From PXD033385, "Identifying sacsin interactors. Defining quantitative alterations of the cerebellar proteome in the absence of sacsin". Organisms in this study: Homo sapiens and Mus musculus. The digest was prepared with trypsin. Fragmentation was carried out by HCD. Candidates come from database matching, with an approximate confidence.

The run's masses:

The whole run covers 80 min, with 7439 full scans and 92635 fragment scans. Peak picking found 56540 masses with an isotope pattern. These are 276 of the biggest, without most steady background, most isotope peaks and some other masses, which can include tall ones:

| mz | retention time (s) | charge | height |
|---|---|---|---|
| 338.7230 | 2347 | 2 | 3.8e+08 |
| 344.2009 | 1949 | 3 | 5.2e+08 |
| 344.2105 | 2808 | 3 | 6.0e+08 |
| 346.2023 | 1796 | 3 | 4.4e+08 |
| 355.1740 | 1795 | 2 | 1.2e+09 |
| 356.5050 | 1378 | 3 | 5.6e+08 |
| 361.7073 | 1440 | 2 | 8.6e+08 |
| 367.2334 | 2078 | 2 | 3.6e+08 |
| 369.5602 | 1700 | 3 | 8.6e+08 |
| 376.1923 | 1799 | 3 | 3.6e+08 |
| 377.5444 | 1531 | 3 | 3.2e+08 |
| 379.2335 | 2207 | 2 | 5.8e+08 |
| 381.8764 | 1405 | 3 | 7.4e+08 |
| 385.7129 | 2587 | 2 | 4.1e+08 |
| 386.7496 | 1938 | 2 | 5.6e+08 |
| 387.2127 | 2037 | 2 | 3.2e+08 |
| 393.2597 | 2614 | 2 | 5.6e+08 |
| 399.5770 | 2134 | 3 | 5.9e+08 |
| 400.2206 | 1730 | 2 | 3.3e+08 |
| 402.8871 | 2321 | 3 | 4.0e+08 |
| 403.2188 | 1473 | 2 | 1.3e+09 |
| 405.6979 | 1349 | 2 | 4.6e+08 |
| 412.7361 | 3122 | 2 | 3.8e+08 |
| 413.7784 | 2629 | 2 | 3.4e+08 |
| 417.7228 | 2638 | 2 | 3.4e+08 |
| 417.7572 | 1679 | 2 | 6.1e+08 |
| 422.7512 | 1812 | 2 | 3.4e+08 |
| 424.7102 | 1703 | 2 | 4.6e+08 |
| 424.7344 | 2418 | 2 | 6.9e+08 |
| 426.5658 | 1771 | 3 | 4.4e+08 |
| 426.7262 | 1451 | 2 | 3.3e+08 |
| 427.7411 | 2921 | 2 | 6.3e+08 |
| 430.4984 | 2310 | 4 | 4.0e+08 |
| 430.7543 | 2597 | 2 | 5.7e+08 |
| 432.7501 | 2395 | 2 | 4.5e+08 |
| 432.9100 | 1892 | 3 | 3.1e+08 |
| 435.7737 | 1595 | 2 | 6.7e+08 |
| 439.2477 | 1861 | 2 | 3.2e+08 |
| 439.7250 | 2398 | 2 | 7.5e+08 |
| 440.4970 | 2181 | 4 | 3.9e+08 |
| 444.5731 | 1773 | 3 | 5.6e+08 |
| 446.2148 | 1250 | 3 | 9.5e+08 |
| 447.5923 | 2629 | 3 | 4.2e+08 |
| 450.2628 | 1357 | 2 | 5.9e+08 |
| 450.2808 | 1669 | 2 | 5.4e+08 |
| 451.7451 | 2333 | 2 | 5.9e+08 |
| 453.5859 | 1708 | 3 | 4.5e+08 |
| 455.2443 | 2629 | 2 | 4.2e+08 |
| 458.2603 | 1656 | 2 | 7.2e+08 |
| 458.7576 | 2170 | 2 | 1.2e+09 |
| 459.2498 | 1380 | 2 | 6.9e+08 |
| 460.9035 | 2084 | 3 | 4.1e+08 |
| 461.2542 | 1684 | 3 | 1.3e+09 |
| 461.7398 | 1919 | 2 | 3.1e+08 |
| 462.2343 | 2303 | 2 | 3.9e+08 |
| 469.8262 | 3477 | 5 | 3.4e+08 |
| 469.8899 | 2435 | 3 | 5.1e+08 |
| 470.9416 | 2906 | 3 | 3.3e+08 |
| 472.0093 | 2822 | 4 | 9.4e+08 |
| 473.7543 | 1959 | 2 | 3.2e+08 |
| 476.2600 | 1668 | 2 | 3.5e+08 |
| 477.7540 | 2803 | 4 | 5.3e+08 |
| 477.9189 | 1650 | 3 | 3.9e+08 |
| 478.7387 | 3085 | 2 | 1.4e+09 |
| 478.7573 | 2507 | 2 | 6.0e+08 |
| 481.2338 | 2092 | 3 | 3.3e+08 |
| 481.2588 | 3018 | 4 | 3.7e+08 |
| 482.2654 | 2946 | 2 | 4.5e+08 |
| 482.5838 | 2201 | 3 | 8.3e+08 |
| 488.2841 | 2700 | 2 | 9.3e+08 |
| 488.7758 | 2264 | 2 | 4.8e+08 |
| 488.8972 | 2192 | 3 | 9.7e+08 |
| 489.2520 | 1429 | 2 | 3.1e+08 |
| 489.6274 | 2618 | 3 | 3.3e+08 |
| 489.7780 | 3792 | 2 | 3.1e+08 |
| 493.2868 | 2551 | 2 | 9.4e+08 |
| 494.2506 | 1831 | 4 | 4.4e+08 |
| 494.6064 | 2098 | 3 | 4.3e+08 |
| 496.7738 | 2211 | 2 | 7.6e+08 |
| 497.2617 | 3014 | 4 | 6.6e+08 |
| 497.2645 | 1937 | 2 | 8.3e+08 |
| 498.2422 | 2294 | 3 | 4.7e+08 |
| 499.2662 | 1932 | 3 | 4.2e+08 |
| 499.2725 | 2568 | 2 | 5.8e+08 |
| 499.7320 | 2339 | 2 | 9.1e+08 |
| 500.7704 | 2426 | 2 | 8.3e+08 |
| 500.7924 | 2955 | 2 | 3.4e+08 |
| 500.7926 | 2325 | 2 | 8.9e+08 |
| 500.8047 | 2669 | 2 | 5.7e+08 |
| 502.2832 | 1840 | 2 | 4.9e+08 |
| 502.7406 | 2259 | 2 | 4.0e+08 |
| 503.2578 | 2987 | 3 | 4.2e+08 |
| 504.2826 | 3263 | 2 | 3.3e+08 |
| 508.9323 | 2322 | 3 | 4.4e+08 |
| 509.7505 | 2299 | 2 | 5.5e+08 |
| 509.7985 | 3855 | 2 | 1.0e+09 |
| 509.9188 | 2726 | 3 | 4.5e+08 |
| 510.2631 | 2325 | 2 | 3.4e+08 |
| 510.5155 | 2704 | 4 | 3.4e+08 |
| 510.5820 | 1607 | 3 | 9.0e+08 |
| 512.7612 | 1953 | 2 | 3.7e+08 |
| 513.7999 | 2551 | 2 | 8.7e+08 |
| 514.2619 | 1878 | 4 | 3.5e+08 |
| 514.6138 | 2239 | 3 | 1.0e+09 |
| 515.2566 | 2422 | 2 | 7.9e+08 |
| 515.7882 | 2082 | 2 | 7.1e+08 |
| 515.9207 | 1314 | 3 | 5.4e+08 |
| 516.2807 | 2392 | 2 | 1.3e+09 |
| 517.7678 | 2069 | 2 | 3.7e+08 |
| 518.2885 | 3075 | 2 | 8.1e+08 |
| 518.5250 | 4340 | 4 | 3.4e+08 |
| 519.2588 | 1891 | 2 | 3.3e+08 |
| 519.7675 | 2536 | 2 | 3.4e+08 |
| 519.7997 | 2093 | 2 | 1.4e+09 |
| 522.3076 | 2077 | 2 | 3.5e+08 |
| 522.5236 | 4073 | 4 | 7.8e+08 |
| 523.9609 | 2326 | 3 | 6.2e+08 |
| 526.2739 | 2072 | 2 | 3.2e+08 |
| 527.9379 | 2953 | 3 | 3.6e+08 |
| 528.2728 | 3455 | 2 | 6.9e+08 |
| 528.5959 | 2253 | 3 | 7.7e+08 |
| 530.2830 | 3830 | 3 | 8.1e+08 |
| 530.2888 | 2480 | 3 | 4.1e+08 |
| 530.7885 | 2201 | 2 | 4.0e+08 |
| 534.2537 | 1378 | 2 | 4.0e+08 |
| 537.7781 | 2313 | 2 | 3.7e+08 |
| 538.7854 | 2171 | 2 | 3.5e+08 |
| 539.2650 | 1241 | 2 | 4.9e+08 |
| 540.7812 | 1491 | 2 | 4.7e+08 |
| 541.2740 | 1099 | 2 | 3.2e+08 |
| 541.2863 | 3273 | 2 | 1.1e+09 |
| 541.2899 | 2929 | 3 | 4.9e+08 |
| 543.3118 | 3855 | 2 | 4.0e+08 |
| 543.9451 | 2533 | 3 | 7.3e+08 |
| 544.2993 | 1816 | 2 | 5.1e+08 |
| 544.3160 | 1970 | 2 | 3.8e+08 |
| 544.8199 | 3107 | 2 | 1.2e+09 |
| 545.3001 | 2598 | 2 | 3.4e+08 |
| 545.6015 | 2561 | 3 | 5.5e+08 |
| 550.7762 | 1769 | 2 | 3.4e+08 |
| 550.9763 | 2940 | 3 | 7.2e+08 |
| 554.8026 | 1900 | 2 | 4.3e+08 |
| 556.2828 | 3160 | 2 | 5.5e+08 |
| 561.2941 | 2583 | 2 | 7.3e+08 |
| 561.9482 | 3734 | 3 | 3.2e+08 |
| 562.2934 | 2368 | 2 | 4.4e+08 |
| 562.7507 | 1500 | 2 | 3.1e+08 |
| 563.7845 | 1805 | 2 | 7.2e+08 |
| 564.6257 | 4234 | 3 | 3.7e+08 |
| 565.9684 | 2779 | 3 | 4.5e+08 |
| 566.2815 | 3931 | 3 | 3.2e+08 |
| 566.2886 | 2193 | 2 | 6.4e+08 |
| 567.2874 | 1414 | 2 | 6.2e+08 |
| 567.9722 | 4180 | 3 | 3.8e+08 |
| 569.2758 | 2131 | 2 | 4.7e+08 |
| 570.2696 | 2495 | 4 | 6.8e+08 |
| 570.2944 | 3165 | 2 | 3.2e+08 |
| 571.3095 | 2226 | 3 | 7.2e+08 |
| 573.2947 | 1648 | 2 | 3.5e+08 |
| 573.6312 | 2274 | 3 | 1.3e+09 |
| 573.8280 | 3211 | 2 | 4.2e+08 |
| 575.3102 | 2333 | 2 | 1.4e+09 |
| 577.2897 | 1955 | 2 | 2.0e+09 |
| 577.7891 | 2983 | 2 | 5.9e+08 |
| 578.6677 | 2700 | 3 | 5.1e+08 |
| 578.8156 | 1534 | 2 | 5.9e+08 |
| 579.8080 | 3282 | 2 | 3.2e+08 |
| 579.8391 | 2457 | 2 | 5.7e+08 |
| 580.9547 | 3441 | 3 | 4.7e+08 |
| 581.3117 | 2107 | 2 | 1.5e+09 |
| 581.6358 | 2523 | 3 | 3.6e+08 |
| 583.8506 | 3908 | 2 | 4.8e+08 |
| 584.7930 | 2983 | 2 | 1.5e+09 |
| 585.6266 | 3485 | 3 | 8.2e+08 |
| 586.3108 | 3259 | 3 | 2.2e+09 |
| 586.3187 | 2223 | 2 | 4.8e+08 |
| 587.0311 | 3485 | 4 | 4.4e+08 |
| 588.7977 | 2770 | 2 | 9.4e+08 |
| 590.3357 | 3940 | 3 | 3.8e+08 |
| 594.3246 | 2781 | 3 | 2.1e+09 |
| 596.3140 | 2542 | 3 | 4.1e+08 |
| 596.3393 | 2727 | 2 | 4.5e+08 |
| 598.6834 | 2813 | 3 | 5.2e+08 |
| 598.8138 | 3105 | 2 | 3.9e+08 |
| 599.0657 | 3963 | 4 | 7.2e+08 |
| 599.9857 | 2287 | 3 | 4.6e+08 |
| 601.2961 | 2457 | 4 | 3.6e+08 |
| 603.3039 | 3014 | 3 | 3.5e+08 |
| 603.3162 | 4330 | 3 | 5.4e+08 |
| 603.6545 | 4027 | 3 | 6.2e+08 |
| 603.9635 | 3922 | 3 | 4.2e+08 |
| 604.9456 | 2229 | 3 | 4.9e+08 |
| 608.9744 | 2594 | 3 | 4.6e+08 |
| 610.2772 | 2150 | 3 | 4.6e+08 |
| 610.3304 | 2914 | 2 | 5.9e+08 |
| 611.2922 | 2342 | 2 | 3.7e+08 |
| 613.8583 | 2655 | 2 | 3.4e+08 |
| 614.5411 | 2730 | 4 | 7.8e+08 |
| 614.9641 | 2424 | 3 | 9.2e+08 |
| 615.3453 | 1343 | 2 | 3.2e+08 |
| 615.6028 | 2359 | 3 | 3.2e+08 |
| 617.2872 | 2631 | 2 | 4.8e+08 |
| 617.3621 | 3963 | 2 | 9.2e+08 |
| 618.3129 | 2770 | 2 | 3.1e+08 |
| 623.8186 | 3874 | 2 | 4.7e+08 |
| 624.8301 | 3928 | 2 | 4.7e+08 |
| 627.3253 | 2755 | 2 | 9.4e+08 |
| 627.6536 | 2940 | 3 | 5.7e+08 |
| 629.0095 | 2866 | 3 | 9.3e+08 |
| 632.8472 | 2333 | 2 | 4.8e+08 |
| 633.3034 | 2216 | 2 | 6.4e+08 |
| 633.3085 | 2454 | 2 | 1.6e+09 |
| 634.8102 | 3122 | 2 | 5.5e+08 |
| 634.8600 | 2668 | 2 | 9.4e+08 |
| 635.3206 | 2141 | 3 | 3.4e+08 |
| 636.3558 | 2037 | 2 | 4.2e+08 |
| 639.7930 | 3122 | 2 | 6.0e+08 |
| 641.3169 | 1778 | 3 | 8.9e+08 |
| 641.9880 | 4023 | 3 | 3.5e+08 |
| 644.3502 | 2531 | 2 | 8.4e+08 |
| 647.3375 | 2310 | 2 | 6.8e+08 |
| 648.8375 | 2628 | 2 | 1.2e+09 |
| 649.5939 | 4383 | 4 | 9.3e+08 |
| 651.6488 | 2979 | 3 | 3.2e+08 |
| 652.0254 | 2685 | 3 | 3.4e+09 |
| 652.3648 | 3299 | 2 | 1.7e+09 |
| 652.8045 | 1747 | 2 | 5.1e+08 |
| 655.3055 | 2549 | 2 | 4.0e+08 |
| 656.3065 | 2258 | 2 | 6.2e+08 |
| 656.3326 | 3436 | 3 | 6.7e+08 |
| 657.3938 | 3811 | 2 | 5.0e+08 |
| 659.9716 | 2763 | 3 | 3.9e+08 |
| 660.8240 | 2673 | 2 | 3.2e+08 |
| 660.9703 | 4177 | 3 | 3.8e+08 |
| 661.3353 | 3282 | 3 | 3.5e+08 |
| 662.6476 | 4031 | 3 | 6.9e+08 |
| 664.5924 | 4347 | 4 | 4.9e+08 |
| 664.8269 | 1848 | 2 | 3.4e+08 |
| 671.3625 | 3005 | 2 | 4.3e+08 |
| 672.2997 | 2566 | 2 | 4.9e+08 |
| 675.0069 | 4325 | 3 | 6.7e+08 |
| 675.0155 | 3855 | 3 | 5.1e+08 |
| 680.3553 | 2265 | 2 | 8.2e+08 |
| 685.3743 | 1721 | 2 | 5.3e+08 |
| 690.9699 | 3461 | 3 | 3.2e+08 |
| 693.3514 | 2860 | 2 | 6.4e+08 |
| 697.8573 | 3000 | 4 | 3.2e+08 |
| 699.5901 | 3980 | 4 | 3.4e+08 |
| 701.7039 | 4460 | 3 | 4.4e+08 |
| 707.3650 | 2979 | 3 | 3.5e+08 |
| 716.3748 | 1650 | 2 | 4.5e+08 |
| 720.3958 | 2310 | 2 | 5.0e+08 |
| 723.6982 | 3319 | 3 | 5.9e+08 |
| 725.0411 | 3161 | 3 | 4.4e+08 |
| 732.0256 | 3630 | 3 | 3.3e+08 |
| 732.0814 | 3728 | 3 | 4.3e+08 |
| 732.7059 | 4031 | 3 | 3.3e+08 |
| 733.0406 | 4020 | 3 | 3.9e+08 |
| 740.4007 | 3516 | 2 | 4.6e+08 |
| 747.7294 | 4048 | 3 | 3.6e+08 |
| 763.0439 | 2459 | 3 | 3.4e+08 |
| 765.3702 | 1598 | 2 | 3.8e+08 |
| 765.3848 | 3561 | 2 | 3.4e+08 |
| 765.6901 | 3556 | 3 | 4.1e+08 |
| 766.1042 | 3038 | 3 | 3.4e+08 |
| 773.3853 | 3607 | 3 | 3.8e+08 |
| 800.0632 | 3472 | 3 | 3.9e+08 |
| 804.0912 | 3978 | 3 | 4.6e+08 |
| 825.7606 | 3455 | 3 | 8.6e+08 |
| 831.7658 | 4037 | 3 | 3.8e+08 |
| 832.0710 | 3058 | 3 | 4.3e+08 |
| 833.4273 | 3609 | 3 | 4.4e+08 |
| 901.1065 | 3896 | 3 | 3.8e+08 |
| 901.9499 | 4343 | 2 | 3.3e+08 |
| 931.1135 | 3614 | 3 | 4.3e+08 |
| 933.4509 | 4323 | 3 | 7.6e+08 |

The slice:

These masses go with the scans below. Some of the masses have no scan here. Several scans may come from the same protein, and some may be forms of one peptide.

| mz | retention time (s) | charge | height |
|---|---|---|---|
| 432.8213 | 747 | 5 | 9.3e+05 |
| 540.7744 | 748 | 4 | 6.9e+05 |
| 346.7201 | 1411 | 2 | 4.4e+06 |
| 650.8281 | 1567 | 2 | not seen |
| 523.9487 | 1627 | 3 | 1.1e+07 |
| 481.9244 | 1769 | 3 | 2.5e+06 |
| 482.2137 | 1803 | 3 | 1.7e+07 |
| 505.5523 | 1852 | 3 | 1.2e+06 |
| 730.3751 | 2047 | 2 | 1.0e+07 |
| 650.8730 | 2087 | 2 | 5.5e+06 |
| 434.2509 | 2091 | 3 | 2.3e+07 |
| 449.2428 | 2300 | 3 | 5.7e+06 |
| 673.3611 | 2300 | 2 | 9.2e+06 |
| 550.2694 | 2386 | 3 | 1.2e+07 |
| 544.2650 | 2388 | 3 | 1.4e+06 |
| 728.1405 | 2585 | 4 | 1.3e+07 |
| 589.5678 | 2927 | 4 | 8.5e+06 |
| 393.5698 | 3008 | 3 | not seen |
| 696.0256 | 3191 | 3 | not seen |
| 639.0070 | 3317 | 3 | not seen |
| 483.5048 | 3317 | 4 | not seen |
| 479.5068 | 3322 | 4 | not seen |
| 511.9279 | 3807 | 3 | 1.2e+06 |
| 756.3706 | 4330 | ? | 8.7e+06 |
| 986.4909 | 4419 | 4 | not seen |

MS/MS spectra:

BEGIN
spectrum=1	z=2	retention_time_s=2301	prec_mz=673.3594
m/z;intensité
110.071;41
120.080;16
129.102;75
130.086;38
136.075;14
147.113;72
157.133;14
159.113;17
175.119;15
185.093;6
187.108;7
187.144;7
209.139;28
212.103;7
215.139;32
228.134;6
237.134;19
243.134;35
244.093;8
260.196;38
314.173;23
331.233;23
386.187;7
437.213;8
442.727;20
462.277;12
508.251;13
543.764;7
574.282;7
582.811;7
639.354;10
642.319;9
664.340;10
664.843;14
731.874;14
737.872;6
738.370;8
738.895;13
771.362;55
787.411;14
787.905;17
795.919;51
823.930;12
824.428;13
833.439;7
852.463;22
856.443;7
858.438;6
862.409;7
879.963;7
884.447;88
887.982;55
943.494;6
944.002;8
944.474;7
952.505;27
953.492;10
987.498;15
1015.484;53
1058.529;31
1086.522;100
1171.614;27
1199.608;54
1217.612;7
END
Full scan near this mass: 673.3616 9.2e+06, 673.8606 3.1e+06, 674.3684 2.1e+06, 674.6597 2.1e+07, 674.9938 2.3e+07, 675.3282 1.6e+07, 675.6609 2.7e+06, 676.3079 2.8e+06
Peak labels:
* 1086.52 = b9
* 884.45 = b7
* 129.10 = y1-H2O
* 147.11 = y1
* 771.36 = b6
* 1199.61 = b10
* 1015.48 = b8
* 260.20 = y2
* 130.09 = y1-NH3
* 243.13 = int(EI)
* 215.14 = int(EI-CO)
* 1058.53 = a9
* 1171.61 = a10
* 331.23 = y3
* 442.73 = b7²⁺
* 664.84 = precursor-NH3²⁺
* 508.25 = b8²⁺
* 462.28 = y4
* 642.32 = b5
* 543.76 = b9²⁺
* 833.44 = y7
* 944.47 = y8-H2O
* 386.19 = b6²⁺
* 228.13 = int(QV)
Best match: RQVEEEIMALK
Match confidence: confident
From: Plectin (Plec, Q9QXS1)

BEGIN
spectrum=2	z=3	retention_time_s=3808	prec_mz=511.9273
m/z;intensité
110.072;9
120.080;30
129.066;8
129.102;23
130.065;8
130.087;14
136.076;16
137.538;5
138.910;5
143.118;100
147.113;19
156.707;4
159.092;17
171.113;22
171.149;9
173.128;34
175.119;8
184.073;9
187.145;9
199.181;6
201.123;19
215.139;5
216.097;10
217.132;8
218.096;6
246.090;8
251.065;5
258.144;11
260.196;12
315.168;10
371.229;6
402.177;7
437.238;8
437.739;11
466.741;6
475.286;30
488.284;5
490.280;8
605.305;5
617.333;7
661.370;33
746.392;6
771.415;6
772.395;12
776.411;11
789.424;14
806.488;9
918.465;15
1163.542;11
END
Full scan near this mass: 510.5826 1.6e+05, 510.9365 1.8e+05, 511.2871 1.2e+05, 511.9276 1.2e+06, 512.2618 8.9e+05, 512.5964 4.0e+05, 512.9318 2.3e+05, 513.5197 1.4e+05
Peak labels:
* 143.12 = a2
* 173.13 = int(IS-CO)
* 661.37 = y5
* 475.29 = y4
* 129.10 = y1-H2O
* 171.11 = b2
* 201.12 = int(IS)
* 147.11 = y1
* 159.09 = imm W
* 918.47 = y7
* 130.09 = y1-NH3
* 789.42 = y6
* 772.40 = y6-NH3
* 260.20 = y2
* 258.14 = b3
* 1163.54 = y9
* 315.17 = int(SLN)
* 216.10 = int(SQ)
* 246.09 = int(NM)
* 402.18 = int(QWS)
* 218.10 = int(NM-CO)
* 371.23 = b4
* 771.42 = y6-H2O
Best match: GISLNMEQWSQLK
Match confidence: confident
From: Activated RNA polymerase II transcriptional coactivator p15 (Sub1, P11031)

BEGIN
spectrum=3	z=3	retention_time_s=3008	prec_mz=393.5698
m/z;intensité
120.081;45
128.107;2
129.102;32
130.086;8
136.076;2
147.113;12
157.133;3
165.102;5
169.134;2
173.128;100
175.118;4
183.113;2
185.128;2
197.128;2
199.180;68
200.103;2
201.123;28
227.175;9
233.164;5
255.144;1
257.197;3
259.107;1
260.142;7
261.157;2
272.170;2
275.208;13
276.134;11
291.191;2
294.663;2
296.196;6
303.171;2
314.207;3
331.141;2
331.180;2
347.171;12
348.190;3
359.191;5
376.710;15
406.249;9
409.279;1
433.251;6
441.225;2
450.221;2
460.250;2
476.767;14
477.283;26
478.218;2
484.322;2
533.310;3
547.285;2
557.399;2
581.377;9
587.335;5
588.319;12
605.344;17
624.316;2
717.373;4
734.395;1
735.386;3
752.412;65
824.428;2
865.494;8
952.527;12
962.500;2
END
Peak labels:
* 173.13 = int(IS-CO)
* 199.18 = a2
* 752.41 = y6
* 120.08 = imm F
* 129.10 = y1-H2O
* 201.12 = int(IS)
* 477.28 = y4
* 605.34 = y5
* 376.71 = y6²⁺
* 476.77 = y8²⁺
* 275.21 = y2
* 347.17 = int(FQA)
* 147.11 = y1
* 952.53 = y8
* 588.32 = y5-NH3
* 276.13 = int(FQ)
* 227.18 = b2
* 406.25 = y3
* 865.49 = y7
* 130.09 = y1-NH3
* 260.14 = int(MK)
* 296.20 = b3-H2O
* 433.25 = y7²⁺
* 233.16 = int(LF-CO)
* 735.39 = y6-NH3
* 533.31 = y9²⁺
* 348.19 = int(SLF)
* 314.21 = b3
* 257.20 = y2-H2O
* 200.10 = int(QA)
* 294.66 = y5-NH3²⁺
* 261.16 = int(LF)
* 331.18 = int(AMK)
* 183.11 = int(IS-H2O)
* 331.14 = int(QAM)
* 409.28 = b4-H2O
Best match: LISLFQAMKK
Match confidence: confident
From: Plectin (Plec, Q9QXS1)

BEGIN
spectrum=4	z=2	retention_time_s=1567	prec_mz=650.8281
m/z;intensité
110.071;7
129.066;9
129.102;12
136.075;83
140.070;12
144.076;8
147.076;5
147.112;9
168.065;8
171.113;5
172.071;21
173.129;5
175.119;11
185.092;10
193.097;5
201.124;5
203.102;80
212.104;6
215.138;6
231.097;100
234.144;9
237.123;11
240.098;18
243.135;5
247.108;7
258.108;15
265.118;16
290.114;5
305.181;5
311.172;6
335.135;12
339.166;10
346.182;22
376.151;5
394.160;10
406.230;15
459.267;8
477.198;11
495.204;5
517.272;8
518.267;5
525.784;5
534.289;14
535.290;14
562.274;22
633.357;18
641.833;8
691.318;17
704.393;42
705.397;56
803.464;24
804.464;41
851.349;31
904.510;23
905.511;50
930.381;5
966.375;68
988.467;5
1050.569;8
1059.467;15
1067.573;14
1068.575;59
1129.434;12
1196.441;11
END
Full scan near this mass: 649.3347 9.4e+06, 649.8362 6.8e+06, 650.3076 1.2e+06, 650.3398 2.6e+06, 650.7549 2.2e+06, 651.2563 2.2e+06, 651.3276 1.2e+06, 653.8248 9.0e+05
Peak labels:
* 175.12 = y1
* 641.83 = precursor-H2O²⁺
* 988.47 = y8
Best match: QLAEEDLAQQR
Match confidence: possible
From: Plectin (Plec, Q9QXS1), if the peptide is right
Likely interfering peptide: TEYTVAVQTASK [z=2] - y1 147.11, b2 231.10, y2 234.14, y3 305.18, b3 394.16, y4 406.23, y5 534.29, y6 633.36, y7 704.39, y8 803.46, y9 904.51, y10 1067.57

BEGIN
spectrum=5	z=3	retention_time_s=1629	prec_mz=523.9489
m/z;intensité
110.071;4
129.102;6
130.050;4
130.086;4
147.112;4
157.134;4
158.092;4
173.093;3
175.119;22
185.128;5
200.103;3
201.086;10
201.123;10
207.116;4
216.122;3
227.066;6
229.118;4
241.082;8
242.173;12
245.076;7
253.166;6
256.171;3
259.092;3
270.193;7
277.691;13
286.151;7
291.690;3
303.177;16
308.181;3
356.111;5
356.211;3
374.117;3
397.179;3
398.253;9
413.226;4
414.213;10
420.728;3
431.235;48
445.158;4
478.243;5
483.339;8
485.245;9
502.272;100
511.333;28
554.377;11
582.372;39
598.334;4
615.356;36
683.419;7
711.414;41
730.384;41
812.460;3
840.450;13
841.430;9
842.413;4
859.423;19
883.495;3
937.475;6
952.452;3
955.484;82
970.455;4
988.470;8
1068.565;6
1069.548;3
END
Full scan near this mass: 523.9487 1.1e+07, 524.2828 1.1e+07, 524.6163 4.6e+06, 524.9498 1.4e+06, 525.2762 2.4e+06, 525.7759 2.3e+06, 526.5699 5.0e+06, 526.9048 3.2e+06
Peak labels:
* 502.27 = y4
* 955.48 = b8
* 431.24 = y3
* 711.41 = b6
* 730.38 = y6
* 582.37 = b5
* 615.36 = y5
* 511.33 = b4
* 175.12 = y1
* 859.42 = y7
* 303.18 = y2
* 840.45 = b7
* 554.38 = a5
* 201.09 = int(AE)
* 414.21 = y3-NH3
* 201.12 = int(DL-CO)
* 398.25 = b3
* 485.25 = y4-NH3
* 988.47 = y8
* 483.34 = a4
* 241.08 = int(EE-H2O)
* 683.42 = a6
* 245.08 = int(ED)
* 286.15 = y2-NH3
* 270.19 = b2
* 1068.57 = b9
* 227.07 = int(ED-H2O)
* 253.17 = b2-NH3
* 937.48 = b8-H2O
* 185.13 = int(LA)
* 356.11 = int(EED-H2O)
* 478.24 = b8²⁺
* 158.09 = y1-NH3
* 970.46 = y8-H2O
* 157.13 = int(LA-CO)
* 445.16 = int(AEED)
* 598.33 = y5-NH3
* 413.23 = y3-H2O
* 229.12 = int(DL)
* 173.09 = int(AE-CO)
* 200.10 = int(AQ)
* 356.21 = b6²⁺
* 259.09 = int(EE)
* 216.12 = y3²⁺
* 308.18 = y5²⁺
* 291.69 = b5²⁺
* 420.73 = b7²⁺
* 374.12 = int(EED)
* 812.46 = a7
* 256.17 = b4²⁺
Best match: LRQLAEEDLAQQR
Match confidence: confident
From: Plectin (Plec, Q9QXS1)

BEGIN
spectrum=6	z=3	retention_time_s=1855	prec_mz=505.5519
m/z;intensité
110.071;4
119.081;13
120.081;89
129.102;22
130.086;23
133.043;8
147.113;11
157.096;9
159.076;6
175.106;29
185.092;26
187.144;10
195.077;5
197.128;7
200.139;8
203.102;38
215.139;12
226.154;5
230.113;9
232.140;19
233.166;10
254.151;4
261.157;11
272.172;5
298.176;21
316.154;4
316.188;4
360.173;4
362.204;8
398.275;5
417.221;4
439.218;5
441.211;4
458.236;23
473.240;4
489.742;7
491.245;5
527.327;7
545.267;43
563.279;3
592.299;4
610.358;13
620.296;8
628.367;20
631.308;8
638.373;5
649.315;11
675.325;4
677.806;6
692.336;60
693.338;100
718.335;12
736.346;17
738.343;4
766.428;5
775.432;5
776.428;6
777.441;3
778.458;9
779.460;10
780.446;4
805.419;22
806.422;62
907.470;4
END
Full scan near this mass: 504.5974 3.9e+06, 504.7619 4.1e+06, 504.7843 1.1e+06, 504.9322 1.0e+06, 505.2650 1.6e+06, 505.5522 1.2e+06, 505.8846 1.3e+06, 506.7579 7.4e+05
Peak labels:
* 120.08 = imm F
* 232.14 = y2
* 133.04 = a1
* 620.30 = y10²⁺
* 489.74 = y8²⁺
* 677.81 = y11²⁺
* 439.22 = y7²⁺
* 563.28 = y9²⁺
Best match: C[Carbamidomethyl]DNFTTSWRDGR
Match confidence: confident
From: Plectin (Plec, Q9QXS1)
Likely interfering peptide: TTIFSPEGR [z=2] - b2 203.10, b3 316.19, y4 458.24, y5 545.27, y6 692.34, y7 805.42

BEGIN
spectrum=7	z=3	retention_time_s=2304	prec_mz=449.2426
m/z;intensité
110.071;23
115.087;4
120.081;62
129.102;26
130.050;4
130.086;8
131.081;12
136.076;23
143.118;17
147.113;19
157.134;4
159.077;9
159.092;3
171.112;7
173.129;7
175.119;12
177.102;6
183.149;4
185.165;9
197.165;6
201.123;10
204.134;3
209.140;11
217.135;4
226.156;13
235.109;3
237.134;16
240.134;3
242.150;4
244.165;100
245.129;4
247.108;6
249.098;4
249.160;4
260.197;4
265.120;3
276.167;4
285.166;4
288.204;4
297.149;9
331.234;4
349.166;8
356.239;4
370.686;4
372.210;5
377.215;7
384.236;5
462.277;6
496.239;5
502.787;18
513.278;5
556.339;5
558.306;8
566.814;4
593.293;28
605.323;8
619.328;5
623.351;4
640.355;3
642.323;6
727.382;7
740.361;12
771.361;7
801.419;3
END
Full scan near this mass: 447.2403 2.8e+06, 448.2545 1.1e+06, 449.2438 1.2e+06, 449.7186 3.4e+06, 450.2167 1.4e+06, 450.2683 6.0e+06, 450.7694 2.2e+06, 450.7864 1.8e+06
Same neutral mass as scan 1, in a different charge state and at about the same time. The peaks in common include that scan's b5, b6, y1, y2, y3 and y4.
Peak labels:
* 129.10 = y1-H2O
* 147.11 = y1
* 130.09 = y1-NH3
* 771.36 = b6
* 462.28 = y4
* 642.32 = b5
* 513.28 = b4
* 384.24 = b3
* 260.20 = y2
* 356.24 = a3
* 285.17 = b2
* 331.23 = y3
Best match: RQVEEEIMALK
Match confidence: probable
From: Plectin (Plec, Q9QXS1)

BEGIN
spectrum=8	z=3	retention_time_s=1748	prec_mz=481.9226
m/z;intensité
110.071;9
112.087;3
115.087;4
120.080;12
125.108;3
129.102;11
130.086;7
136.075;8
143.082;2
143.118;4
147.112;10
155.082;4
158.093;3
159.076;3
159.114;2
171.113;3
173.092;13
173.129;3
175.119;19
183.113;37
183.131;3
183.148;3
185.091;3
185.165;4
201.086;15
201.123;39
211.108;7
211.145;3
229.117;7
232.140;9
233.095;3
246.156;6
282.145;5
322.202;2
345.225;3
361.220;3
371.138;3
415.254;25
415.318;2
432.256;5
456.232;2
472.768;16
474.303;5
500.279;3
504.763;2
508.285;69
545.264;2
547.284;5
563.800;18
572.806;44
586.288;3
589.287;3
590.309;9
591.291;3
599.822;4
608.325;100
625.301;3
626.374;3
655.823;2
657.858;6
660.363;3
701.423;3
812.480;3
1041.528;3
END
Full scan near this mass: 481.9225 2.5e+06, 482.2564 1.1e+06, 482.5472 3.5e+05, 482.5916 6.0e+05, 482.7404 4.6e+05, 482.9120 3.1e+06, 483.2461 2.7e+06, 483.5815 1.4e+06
Peak labels:
* 608.33 = y11²⁺
* 508.29 = y9²⁺
* 572.81 = y10²⁺
* 201.12 = a2
* 415.25 = y7²⁺
* 175.12 = y1
* 563.80 = y10-H2O²⁺
* 472.77 = y8²⁺
* 201.09 = int(AE)
* 173.09 = int(AE-CO)
* 211.11 = b2-H2O
* 229.12 = b2
* 657.86 = y12²⁺
* 282.15 = b3-H2O
* 143.12 = int(VA-CO)
* 112.09 = imm R-NH3
* 158.09 = y1-NH3
* 626.37 = y5-NH3
* 171.11 = int(VA)
* 812.48 = y7-NH3
* 322.20 = y5²⁺
Best match: EVAEADSVRQALR
Match confidence: confident
From: Plectin (Plec, Q9QXS1)

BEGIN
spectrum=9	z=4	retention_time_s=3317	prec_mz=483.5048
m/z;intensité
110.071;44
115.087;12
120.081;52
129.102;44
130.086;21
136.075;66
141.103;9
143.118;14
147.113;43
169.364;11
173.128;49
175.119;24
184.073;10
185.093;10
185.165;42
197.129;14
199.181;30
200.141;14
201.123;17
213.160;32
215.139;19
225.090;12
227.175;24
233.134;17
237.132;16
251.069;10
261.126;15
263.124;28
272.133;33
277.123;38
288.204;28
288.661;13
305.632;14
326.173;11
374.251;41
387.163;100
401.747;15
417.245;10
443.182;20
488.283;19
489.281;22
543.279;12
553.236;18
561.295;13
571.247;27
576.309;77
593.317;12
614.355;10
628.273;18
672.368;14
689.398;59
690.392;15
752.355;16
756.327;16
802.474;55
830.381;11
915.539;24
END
Peak labels:
* 387.16 = b3
* 576.31 = y5
* 689.40 = y6
* 802.47 = y7
* 173.13 = int(LS-CO)
* 129.10 = y1-H2O
* 147.11 = y1
* 374.25 = y3
* 277.12 = b5-H2O²⁺
* 272.13 = b2
* 199.18 = int(LL-CO)
* 571.25 = b5
* 227.18 = int(LL)
* 489.28 = y4
* 130.09 = y1-NH3
* 443.18 = b8-H2O²⁺
* 553.24 = b5-H2O
* 628.27 = b6
* 233.13 = int(M[Oxidation]L-CO)
* 201.12 = int(LS)
* 756.33 = b7
* 261.13 = int(M[Oxidation]L)
* 401.75 = y7²⁺
* 305.63 = b6-H2O²⁺
* 672.37 = y6-NH3
* 288.66 = y5²⁺
* 185.09 = int(PS)
Best match: RDDPSGQM[Oxidation]LLLLSDARK
Match confidence: confident
From: Plectin (Plec, Q9QXS1)

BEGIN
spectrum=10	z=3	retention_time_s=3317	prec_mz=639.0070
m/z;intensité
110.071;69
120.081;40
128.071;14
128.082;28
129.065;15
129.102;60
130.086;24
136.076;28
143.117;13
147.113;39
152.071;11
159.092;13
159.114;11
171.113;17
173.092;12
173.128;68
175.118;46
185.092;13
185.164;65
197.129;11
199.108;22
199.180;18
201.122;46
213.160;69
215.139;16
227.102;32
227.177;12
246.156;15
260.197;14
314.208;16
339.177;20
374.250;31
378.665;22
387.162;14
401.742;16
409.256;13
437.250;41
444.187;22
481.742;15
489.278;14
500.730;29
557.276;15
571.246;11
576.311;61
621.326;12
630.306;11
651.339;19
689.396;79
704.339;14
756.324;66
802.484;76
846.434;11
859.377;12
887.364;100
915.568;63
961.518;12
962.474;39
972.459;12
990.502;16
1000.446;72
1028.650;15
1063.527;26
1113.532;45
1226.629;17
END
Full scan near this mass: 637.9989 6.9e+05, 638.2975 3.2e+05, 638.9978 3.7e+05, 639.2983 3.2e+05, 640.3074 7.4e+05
Relative to scan 9, this peptide measures about 15.99 Da lighter. Recurring here: scan 9's b7, y1, y3, y4, y5, y6, y7 and y7²⁺.
Peak labels:
* 887.36 = b8
* 689.40 = y6
* 802.48 = y7
* 1000.45 = b9
* 173.13 = int(LS-CO)
* 756.32 = b7
* 915.57 = y8
* 576.31 = y5
* 129.10 = y1-H2O
* 201.12 = int(LS)
* 1113.53 = b10
* 147.11 = y1
* 374.25 = y3
* 500.73 = b9²⁺
* 130.09 = y1-NH3
* 444.19 = b8²⁺
* 378.67 = b7²⁺
* 199.18 = int(LL-CO)
* 1226.63 = b11
* 401.74 = y7²⁺
* 314.21 = int(LLS)
* 1028.65 = y9
* 557.28 = b10²⁺
* 489.28 = y4
* 387.16 = b3
* 185.09 = int(PS)
* 227.18 = int(LL)
* 972.46 = a9
* 859.38 = a8
* 571.25 = b5
Best match: RDDPSGQMLLLLSDARK
Match confidence: confident
From: Plectin (Plec, Q9QXS1)

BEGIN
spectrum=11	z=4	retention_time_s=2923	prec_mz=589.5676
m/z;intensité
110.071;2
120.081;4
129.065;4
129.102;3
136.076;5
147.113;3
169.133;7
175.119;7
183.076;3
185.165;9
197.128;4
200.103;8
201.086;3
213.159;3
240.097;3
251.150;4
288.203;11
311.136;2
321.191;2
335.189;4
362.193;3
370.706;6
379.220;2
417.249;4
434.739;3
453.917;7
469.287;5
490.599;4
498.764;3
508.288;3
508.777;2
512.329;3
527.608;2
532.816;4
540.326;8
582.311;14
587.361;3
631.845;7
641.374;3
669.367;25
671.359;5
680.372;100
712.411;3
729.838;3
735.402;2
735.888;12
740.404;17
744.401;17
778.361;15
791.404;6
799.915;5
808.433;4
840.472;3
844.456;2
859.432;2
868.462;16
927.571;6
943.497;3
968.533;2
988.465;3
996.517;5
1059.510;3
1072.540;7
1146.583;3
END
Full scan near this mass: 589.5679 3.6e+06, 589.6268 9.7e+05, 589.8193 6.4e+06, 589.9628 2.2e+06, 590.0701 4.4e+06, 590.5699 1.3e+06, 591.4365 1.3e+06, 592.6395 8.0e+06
Peak labels:
* 680.37 = y11²⁺
* 669.37 = b6
* 744.40 = y12²⁺
* 740.40 = b7
* 868.46 = b8
* 582.31 = y9²⁺
* 735.89 = y12-NH3²⁺
* 288.20 = y2
* 540.33 = b5
* 200.10 = int(AQ)
* 453.92 = y11³⁺
* 631.85 = y10²⁺
* 175.12 = y1
* 169.13 = int(PV-CO)
* 370.71 = b7²⁺
* 799.92 = y13-NH3²⁺
* 996.52 = b9
* 469.29 = b4
* 120.08 = imm F
* 808.43 = y13²⁺
* 335.19 = b6²⁺
* 197.13 = int(PV)
* 417.25 = y3
* 840.47 = a8
* 362.19 = b7-NH3²⁺
* 712.41 = a7
* 1146.58 = y9-NH3
* 434.74 = b8²⁺
* 201.09 = int(AE)
* 641.37 = a6
* 512.33 = a5
* 498.76 = b9²⁺
* 183.08 = int(AE-H2O)
* 968.53 = a9
* 508.78 = y8²⁺
* 735.40 = y12-H2O²⁺
Best match: LRAQAEAQQPVFNTLRDELR
Match confidence: confident
From: Plectin (Plec, Q9QXS1)

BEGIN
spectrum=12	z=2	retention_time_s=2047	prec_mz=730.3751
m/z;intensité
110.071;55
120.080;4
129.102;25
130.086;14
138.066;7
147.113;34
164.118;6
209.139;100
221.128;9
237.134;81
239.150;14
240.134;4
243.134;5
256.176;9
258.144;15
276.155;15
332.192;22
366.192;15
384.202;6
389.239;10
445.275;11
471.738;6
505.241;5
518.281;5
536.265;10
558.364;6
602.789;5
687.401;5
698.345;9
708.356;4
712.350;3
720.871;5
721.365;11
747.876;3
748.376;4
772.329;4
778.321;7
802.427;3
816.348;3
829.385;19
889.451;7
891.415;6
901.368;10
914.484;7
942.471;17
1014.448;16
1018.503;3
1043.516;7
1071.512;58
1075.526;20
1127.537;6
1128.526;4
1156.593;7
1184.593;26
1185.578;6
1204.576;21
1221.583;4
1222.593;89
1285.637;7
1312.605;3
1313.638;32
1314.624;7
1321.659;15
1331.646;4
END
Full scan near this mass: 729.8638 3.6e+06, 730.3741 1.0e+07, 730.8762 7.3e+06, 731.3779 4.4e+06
Peak labels:
* 1071.51 = b9
* 147.11 = y1
* 1313.64 = b11
* 1184.59 = b10
* 129.10 = y1-H2O
* 1204.58 = y10
* 829.39 = b7
* 942.47 = b8
* 276.16 = y2
* 258.14 = y2-H2O
* 239.15 = b2-NH3
* 130.09 = y1-NH3
* 721.37 = precursor-H2O²⁺
* 389.24 = y3
* 536.27 = b9²⁺
* 698.35 = b6
* 256.18 = b2
* 1285.64 = a11
* 1043.52 = a9
* 471.74 = b8²⁺
* 518.28 = y4
* 602.79 = y10²⁺
Best match: VRPSEEMIELEK
Match confidence: likely
Not ruled out: VRPSEEMLELEK [unlikely]
From: PALM2-AKAP2 fusion protein (Pakap, O54931) (or a close relative)

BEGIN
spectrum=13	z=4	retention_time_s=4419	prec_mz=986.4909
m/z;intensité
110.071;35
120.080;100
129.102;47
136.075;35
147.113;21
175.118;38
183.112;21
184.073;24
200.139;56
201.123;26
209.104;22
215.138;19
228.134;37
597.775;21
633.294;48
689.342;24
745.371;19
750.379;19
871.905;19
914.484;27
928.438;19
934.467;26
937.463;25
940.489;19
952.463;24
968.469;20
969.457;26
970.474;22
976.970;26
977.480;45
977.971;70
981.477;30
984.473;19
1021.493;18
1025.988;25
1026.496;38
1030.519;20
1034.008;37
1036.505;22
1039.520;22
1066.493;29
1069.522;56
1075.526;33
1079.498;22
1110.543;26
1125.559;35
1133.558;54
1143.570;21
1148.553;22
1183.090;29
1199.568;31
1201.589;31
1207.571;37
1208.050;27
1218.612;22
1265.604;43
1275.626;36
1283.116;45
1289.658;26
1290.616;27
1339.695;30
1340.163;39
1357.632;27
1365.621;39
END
Peak labels:
* 120.08 = imm F
* 1069.52 = y18²⁺
* 1133.56 = y19²⁺
* 633.29 = b12²⁺
* 129.10 = y1-H2O
* 977.48 = y16²⁺
* 1283.12 = y22²⁺
* 1265.60 = b12
* 1034.01 = y17²⁺
* 110.07 = imm H
* 1125.56 = y9-NH3
* 1339.70 = y23²⁺
* 1183.09 = y20²⁺
* 1066.49 = b10
* 1289.66 = y10
* 937.46 = b9
* 689.34 = b7
* 1218.61 = y21²⁺
* 147.11 = y1
* 597.78 = b11²⁺
* 1030.52 = b20-NH3²⁺
* 968.47 = y16-H2O²⁺
* 745.37 = b14-H2O²⁺
Best match: SRGMGTVTFEQAIEAVQAISMFNGQFLFDRPMHVK
Match confidence: probable
From: Myelin expression factor 2 (Myef2, Q8C854)

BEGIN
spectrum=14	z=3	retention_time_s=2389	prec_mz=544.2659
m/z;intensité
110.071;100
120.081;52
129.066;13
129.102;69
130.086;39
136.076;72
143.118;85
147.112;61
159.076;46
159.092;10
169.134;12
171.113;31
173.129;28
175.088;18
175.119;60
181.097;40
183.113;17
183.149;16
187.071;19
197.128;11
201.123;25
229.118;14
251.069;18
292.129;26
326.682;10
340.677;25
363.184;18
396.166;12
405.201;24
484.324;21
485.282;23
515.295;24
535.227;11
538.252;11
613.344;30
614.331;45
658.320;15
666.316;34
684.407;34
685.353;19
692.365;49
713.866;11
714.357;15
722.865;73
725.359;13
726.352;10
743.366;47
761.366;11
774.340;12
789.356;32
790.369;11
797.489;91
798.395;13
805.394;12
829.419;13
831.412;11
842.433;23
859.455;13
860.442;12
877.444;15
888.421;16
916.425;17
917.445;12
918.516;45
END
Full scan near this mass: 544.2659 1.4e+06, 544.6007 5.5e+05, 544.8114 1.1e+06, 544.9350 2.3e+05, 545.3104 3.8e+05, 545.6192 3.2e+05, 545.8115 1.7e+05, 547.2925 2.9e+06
Peak labels:
* 722.87 = y13²⁺
* 175.12 = y1
* 743.37 = y7
* 159.08 = a2
* 614.33 = y6
* 666.32 = y12²⁺
* 789.36 = b7
* 485.28 = y5
* 842.43 = y8
* 187.07 = b2
* 363.18 = y7-H2O²⁺
* 888.42 = b8
* 658.32 = b6
* 714.36 = y13-NH3²⁺
* 725.36 = y7-H2O
* 713.87 = y13-H2O²⁺
Best match: DALDRSMVEEGT[Dehydrated]GLR
Match confidence: likely
From: Plectin (Plec, Q9QXS1), if the peptide is right

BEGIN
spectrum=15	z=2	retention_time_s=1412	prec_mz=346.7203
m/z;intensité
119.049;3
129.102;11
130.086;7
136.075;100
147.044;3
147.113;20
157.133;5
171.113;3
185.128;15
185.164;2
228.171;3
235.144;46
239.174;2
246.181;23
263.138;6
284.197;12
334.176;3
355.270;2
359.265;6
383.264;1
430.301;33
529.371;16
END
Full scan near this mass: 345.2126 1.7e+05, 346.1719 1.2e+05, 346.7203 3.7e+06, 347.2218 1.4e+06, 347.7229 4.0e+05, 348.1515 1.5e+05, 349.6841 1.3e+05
Peak labels: no assignments
Best match: no peptide assigned

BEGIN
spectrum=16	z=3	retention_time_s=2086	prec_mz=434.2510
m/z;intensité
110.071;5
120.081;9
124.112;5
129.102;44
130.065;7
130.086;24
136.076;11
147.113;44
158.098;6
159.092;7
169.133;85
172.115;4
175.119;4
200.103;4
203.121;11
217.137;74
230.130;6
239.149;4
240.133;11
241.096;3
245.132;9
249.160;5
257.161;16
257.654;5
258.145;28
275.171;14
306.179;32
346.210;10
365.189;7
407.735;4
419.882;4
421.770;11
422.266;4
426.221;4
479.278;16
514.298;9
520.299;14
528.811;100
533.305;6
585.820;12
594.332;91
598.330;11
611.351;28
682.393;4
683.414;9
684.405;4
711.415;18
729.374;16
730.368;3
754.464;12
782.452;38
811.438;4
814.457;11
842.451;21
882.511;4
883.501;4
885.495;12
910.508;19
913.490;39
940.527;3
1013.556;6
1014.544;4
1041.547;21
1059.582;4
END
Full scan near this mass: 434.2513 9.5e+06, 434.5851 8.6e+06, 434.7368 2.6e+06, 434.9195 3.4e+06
Peak labels:
* 528.81 = y9²⁺
* 594.33 = y10²⁺
* 217.14 = a2
* 129.10 = y1-H2O
* 147.11 = y1
* 258.15 = y2-NH3
* 130.09 = y1-NH3
* 842.45 = b7
* 257.16 = y2-H2O
* 479.28 = y8²⁺
* 275.17 = y2
* 520.30 = y9-NH3²⁺
* 585.82 = y10-NH3²⁺
* 814.46 = a7
* 346.21 = y3
* 245.13 = b2
* 200.10 = int(AQ)
* 940.53 = y8-NH3
Best match: IMVDRINLAQK
Match confidence: confident
From: Plectin (Plec, Q9QXS1)

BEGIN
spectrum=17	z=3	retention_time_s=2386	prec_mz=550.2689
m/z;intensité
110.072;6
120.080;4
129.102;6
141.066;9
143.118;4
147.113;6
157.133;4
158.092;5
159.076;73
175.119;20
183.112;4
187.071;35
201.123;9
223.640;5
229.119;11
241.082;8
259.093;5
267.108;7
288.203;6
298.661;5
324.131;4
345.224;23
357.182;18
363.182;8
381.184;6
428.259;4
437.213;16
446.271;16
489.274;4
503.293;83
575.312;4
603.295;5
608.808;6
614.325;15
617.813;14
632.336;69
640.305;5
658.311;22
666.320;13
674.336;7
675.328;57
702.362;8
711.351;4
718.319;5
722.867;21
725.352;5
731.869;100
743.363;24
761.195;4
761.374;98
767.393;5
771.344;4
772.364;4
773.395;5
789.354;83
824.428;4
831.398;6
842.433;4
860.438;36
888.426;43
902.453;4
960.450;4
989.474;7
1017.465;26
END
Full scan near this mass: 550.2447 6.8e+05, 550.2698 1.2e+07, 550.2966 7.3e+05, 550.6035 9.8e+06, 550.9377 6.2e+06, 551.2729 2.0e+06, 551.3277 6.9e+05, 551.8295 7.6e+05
Peak labels:
* 731.87 = y13²⁺
* 761.37 = y7
* 503.29 = y5
* 789.35 = b7
* 159.08 = a2
* 632.34 = y6
* 675.33 = y12²⁺
* 888.43 = b8
* 187.07 = b2
* 1017.47 = b9
* 743.36 = y7-H2O
* 345.22 = y3
* 658.31 = b6
* 722.87 = y13-H2O²⁺
* 175.12 = y1
* 446.27 = y4
* 614.33 = y6-H2O
* 617.81 = y11²⁺
* 666.32 = y12-H2O²⁺
* 229.12 = int(LD)
* 201.12 = int(LD-CO)
* 241.08 = int(EE-H2O)
* 989.47 = a9
* 608.81 = y11-H2O²⁺
* 288.20 = y2
* 767.39 = y14²⁺
* 158.09 = y1-NH3
* 259.09 = int(EE)
* 223.64 = y4²⁺
* 640.31 = b6-H2O
* 428.26 = y4-H2O
* 842.43 = y8-H2O
* 771.34 = b7-H2O
Best match: DALDRSMVEEGTGLR
Match confidence: confident
From: Plectin (Plec, Q9QXS1)

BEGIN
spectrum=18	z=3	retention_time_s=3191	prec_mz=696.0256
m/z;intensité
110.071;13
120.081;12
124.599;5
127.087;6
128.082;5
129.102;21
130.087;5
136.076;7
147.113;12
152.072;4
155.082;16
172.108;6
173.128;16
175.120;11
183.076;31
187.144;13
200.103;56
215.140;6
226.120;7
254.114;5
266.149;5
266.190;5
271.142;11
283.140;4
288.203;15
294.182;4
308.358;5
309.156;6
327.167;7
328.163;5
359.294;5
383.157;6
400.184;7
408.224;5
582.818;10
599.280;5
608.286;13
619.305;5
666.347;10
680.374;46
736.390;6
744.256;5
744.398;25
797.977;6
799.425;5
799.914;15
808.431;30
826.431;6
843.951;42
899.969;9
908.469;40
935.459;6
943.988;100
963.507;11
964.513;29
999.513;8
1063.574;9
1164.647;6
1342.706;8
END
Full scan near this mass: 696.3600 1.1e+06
Against scan 11, the neutral mass is about 269.19 Da lighter. Recurring here: scan 11's y1, y2, y11²⁺, y12²⁺ and y13²⁺. Moved by the same mass: scan 11's b4 to 200.10 (b2 here), b5 to 271.14 (b3 here), b6 to 400.18 (b4 here), b8 to 599.28 (b6 here).
Peak labels:
* 943.99 = y16²⁺
* 200.10 = b2
* 680.37 = y11²⁺
* 843.95 = y14²⁺
* 908.47 = y15²⁺
* 183.08 = b2-NH3
* 808.43 = y13²⁺
* 744.40 = y12²⁺
* 799.91 = y13-NH3²⁺
* 288.20 = y2
* 187.14 = int(TL-CO)
* 120.08 = imm F
* 271.14 = b3
* 175.12 = y1
* 899.97 = y15-NH3²⁺
* 1342.71 = y11-NH3
* 999.51 = y8-NH3
* 226.12 = int(QP)
* 400.18 = b4
* 172.11 = a2
* 215.14 = int(TL)
* 383.16 = b4-NH3
* 328.16 = int(AQQ)
* 799.43 = y13-H2O²⁺
* 254.11 = b3-NH3
* 599.28 = b6
Best match: AQAEAQQPVFNTLRDELR
Match confidence: probable
From: Plectin (Plec, Q9QXS1)

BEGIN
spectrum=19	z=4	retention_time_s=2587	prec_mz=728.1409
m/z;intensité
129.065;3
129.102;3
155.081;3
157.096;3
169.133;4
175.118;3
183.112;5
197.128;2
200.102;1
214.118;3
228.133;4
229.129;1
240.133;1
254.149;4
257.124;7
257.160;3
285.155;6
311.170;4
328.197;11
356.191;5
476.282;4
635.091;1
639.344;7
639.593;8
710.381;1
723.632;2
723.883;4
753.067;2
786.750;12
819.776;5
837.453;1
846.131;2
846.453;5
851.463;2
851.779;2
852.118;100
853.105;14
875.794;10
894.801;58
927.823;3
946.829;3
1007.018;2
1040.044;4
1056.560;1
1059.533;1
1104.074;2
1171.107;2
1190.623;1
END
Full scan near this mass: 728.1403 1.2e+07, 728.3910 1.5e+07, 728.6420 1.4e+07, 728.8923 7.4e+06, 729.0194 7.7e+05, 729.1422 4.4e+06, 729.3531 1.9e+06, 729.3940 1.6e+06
Peak labels:
* 852.12 = y22³⁺
* 894.80 = y24³⁺
* 786.75 = y20³⁺
* 328.20 = a5
* 875.79 = y23³⁺
* 285.16 = b4
* 356.19 = b5
* 819.78 = y21³⁺
* 476.28 = y4
* 169.13 = int(PV-CO)
* 228.13 = b3
* 723.88 = precursor-NH3⁴⁺
* 129.10 = int(GV-CO)
* 946.83 = y26³⁺
* 157.10 = int(GV)
* 927.82 = y25³⁺
* 175.12 = y1
* 257.16 = a4
* 129.07 = b2
* 214.12 = int(GVG)
* 723.63 = precursor-H2O⁴⁺
* 1171.11 = y20-NH3²⁺
* 197.13 = int(PV)
* 753.07 = y19³⁺
* 1007.02 = y17-NH3²⁺
* 710.38 = y18³⁺
* 1059.53 = y9
* 1056.56 = y18-NH3²⁺
Best match: AGVGAPVTQVTLQSTQRRPELEDSTLR
Match confidence: probable
From: Plectin (Plec, Q9QXS1)

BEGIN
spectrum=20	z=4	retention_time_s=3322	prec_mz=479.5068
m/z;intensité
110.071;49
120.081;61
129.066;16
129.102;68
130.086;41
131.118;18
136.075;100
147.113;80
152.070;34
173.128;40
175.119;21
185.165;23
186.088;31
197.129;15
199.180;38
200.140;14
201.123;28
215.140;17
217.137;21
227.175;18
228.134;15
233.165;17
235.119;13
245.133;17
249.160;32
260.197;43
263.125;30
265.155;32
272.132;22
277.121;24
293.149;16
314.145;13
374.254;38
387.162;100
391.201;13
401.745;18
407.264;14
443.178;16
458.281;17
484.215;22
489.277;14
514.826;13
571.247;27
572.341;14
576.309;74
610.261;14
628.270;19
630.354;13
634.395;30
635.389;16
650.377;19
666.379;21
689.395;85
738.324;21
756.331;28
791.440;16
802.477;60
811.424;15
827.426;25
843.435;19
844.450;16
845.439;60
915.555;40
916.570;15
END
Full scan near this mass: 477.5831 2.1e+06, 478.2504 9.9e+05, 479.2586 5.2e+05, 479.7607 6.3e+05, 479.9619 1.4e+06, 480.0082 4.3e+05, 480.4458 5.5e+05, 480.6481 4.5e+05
The same neutral mass as scan 10, in a different charge state and at about the same time. Shared peaks include scan 10's y1, y3, y4, y5, y6, y7, y7²⁺ and y8.
Peak labels:
* 387.16 = b3
* 689.40 = y6
* 147.11 = y1
* 576.31 = y5
* 129.10 = y1-H2O
* 802.48 = y7
* 130.09 = y1-NH3
* 915.56 = y8
* 374.25 = y3
* 756.33 = b7
* 571.25 = b5
* 277.12 = b5-H2O²⁺
* 484.22 = b4
* 272.13 = b2
* 738.32 = b7-H2O
* 628.27 = b6
* 401.75 = y7²⁺
* 458.28 = y8²⁺
* 489.28 = y4
* 610.26 = b6-H2O
* 514.83 = y9²⁺
Best match: RDDPSGQMLLLLSDARK
Match confidence: confident
From: Plectin (Plec, Q9QXS1)

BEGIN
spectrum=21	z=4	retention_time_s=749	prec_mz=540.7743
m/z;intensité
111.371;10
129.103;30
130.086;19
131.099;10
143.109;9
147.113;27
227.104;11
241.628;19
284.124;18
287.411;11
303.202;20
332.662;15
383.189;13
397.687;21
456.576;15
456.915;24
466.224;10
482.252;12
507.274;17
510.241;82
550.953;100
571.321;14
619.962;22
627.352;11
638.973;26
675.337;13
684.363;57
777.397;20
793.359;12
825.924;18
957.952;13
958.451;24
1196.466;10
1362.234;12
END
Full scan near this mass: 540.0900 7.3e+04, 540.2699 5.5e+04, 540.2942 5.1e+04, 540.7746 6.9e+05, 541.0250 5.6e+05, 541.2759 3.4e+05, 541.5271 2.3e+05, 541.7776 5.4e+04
Peak labels:
* 550.95 = y16³⁺
* 510.24 = b4
* 684.36 = y13²⁺
* 129.10 = y1-H2O
* 147.11 = y1
* 638.97 = b18³⁺
* 456.92 = y13³⁺ iso1
* 958.45 = b18²⁺ iso1
* 619.96 = b17³⁺
* 777.40 = y15²⁺
* 303.20 = y3
* 130.09 = y1-NH3
* 284.12 = int(PGE)
* 825.92 = y16²⁺
* 507.27 = y10²⁺
* 456.58 = y13³⁺
* 332.66 = b6²⁺
* 571.32 = y11²⁺
* 383.19 = b10³⁺
* 957.95 = b18²⁺
* 793.36 = b7
* 227.10 = int(EP)
Best match: RDTHPGEPEKPPRSSAN[Deamidated]GVK
Match confidence: probable
From: Myelin expression factor 2 (Myef2, Q8C854)

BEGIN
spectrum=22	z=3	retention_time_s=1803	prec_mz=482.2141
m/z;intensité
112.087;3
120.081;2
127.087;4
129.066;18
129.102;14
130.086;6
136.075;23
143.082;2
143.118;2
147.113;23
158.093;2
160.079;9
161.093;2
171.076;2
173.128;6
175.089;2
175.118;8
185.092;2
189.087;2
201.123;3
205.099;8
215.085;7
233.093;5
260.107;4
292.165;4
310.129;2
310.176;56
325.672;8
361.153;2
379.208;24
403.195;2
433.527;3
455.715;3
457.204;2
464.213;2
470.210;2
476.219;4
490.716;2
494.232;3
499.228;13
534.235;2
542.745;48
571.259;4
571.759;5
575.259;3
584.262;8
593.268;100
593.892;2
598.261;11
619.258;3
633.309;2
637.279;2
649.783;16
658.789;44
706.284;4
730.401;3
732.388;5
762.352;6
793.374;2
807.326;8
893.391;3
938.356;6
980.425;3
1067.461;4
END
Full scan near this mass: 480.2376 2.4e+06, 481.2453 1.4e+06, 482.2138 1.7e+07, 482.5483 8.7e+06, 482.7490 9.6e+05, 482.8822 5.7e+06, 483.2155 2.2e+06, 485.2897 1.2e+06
Peak labels:
* 593.27 = y10²⁺
* 542.75 = y9²⁺
* 658.79 = y11²⁺
* 379.21 = y3
* 129.07 = b2
* 649.78 = y11-H2O²⁺
* 499.23 = y8²⁺
* 325.67 = y5²⁺
* 205.10 = int(MT-CO)
* 175.12 = y1
* 584.26 = y10-H2O²⁺
* 215.09 = int(MT-H2O)
* 762.35 = y6-NH3
* 233.09 = int(MT)
* 1067.46 = y9-NH3
* 260.11 = b3
* 980.43 = y8-NH3
* 455.72 = y7²⁺
* 494.23 = y4
* 112.09 = imm R-NH3
* 893.39 = y7-NH3
* 633.31 = y5-NH3
* 120.08 = imm F
* 161.09 = int(TS-CO)
* 534.24 = y9-NH3²⁺
* 158.09 = y1-NH3
* 189.09 = int(TS)
* 171.08 = int(TS-H2O)
* 361.15 = b4
* 490.72 = y8-NH3²⁺
Best match: GAMTSSMERDFGR
Match confidence: confident
From: Myelin expression factor 2 (Myef2, Q8C854)

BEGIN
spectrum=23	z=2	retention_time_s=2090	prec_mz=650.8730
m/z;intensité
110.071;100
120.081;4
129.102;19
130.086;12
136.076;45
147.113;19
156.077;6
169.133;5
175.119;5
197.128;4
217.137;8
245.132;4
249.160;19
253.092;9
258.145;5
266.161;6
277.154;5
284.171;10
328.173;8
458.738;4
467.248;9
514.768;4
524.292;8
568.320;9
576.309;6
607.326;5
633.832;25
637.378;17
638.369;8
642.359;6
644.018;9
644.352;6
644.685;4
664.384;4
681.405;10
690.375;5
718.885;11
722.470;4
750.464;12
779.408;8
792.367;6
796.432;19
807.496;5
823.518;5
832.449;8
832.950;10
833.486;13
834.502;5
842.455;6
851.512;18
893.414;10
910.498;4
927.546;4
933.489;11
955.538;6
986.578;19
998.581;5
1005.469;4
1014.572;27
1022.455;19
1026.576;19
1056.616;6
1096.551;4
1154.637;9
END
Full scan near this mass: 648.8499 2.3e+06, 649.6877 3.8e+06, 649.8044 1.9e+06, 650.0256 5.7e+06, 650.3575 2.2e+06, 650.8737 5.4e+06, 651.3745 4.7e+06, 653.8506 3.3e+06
Same neutral mass as scan 16, in a different charge state and at about the same time. Shared peaks include that scan's b2, b7 and y1.
Peak labels:
* 147.11 = y1
* 1026.58 = b9
* 129.10 = y1-H2O
* 130.09 = y1-NH3
* 1154.64 = b10
* 217.14 = a2
* 1056.62 = y9
* 955.54 = b8
* 842.46 = b7
* 642.36 = precursor-NH3²⁺
* 998.58 = a9
* 258.15 = y2-NH3
* 927.55 = a8
* 245.13 = b2
Best match: IMVDRINLAQK
Match confidence: probable
From: Plectin (Plec, Q9QXS1)

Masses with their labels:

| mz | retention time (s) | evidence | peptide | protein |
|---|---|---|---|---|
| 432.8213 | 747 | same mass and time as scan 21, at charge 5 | RDTHPGEPEKPPRSSAN[Deamidated]GVK | Myef2 |
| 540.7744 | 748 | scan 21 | RDTHPGEPEKPPRSSAN[Deamidated]GVK | Myef2 |
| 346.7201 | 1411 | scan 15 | unknown | - |
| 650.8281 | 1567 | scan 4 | QLAEEDLAQQR (uncertain) | Plec, if the peptide is right |
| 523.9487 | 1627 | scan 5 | LRQLAEEDLAQQR | Plec |
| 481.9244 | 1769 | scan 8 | EVAEADSVRQALR | Plec |
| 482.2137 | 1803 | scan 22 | GAMTSSMERDFGR | Myef2 |
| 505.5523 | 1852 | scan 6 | C[Carbamidomethyl]DNFTTSWRDGR | Plec |
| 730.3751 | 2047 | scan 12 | VRPSEEMIELEK (I or L uncertain) | Pakap (or a close relative) |
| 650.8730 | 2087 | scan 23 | IMVDRINLAQK | Plec |
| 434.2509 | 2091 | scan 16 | IMVDRINLAQK | Plec |
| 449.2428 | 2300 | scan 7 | RQVEEEIMALK | Plec |
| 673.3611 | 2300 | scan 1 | RQVEEEIMALK | Plec |
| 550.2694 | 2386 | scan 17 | DALDRSMVEEGTGLR | Plec |
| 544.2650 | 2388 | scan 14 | DALDRSMVEEGT[Dehydrated]GLR (uncertain) | Plec, if the peptide is right |
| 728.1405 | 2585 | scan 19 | AGVGAPVTQVTLQSTQRRPELEDSTLR | Plec |
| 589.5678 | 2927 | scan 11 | LRAQAEAQQPVFNTLRDELR | Plec |
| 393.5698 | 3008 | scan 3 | LISLFQAMKK | Plec |
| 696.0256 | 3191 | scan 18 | AQAEAQQPVFNTLRDELR | Plec |
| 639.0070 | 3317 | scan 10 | RDDPSGQMLLLLSDARK | Plec |
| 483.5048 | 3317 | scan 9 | RDDPSGQM[Oxidation]LLLLSDARK | Plec |
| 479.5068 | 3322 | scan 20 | RDDPSGQMLLLLSDARK | Plec |
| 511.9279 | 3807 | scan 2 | GISLNMEQWSQLK | Sub1 |
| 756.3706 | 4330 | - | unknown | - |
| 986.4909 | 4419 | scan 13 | SRGMGTVTFEQAIEAVQAISMFNGQFLFDRPMHVK | Myef2 |

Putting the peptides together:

- Scans 1, 3, 5, 6, 7, 8, 9, 10, 11, 16, 17, 18, 19, 20 and 23: 11 peptides of Plectin (Plec, Q9QXS1). These scans cover residues 328-339, 642-668, 1280-1299, 2066-2076, 2438-2450, 3153-3165, 4010-4026, 4166-4175, 4488-4498 and 4592-4606 of its 4691 residues. Scans 4 and 14 may belong here too.
- Scans 13, 21 and 22: 3 peptides of Myelin expression factor 2 (Myef2, Q8C854). These scans cover residues 25-44, 263-297 and 398-410 of its 591 residues.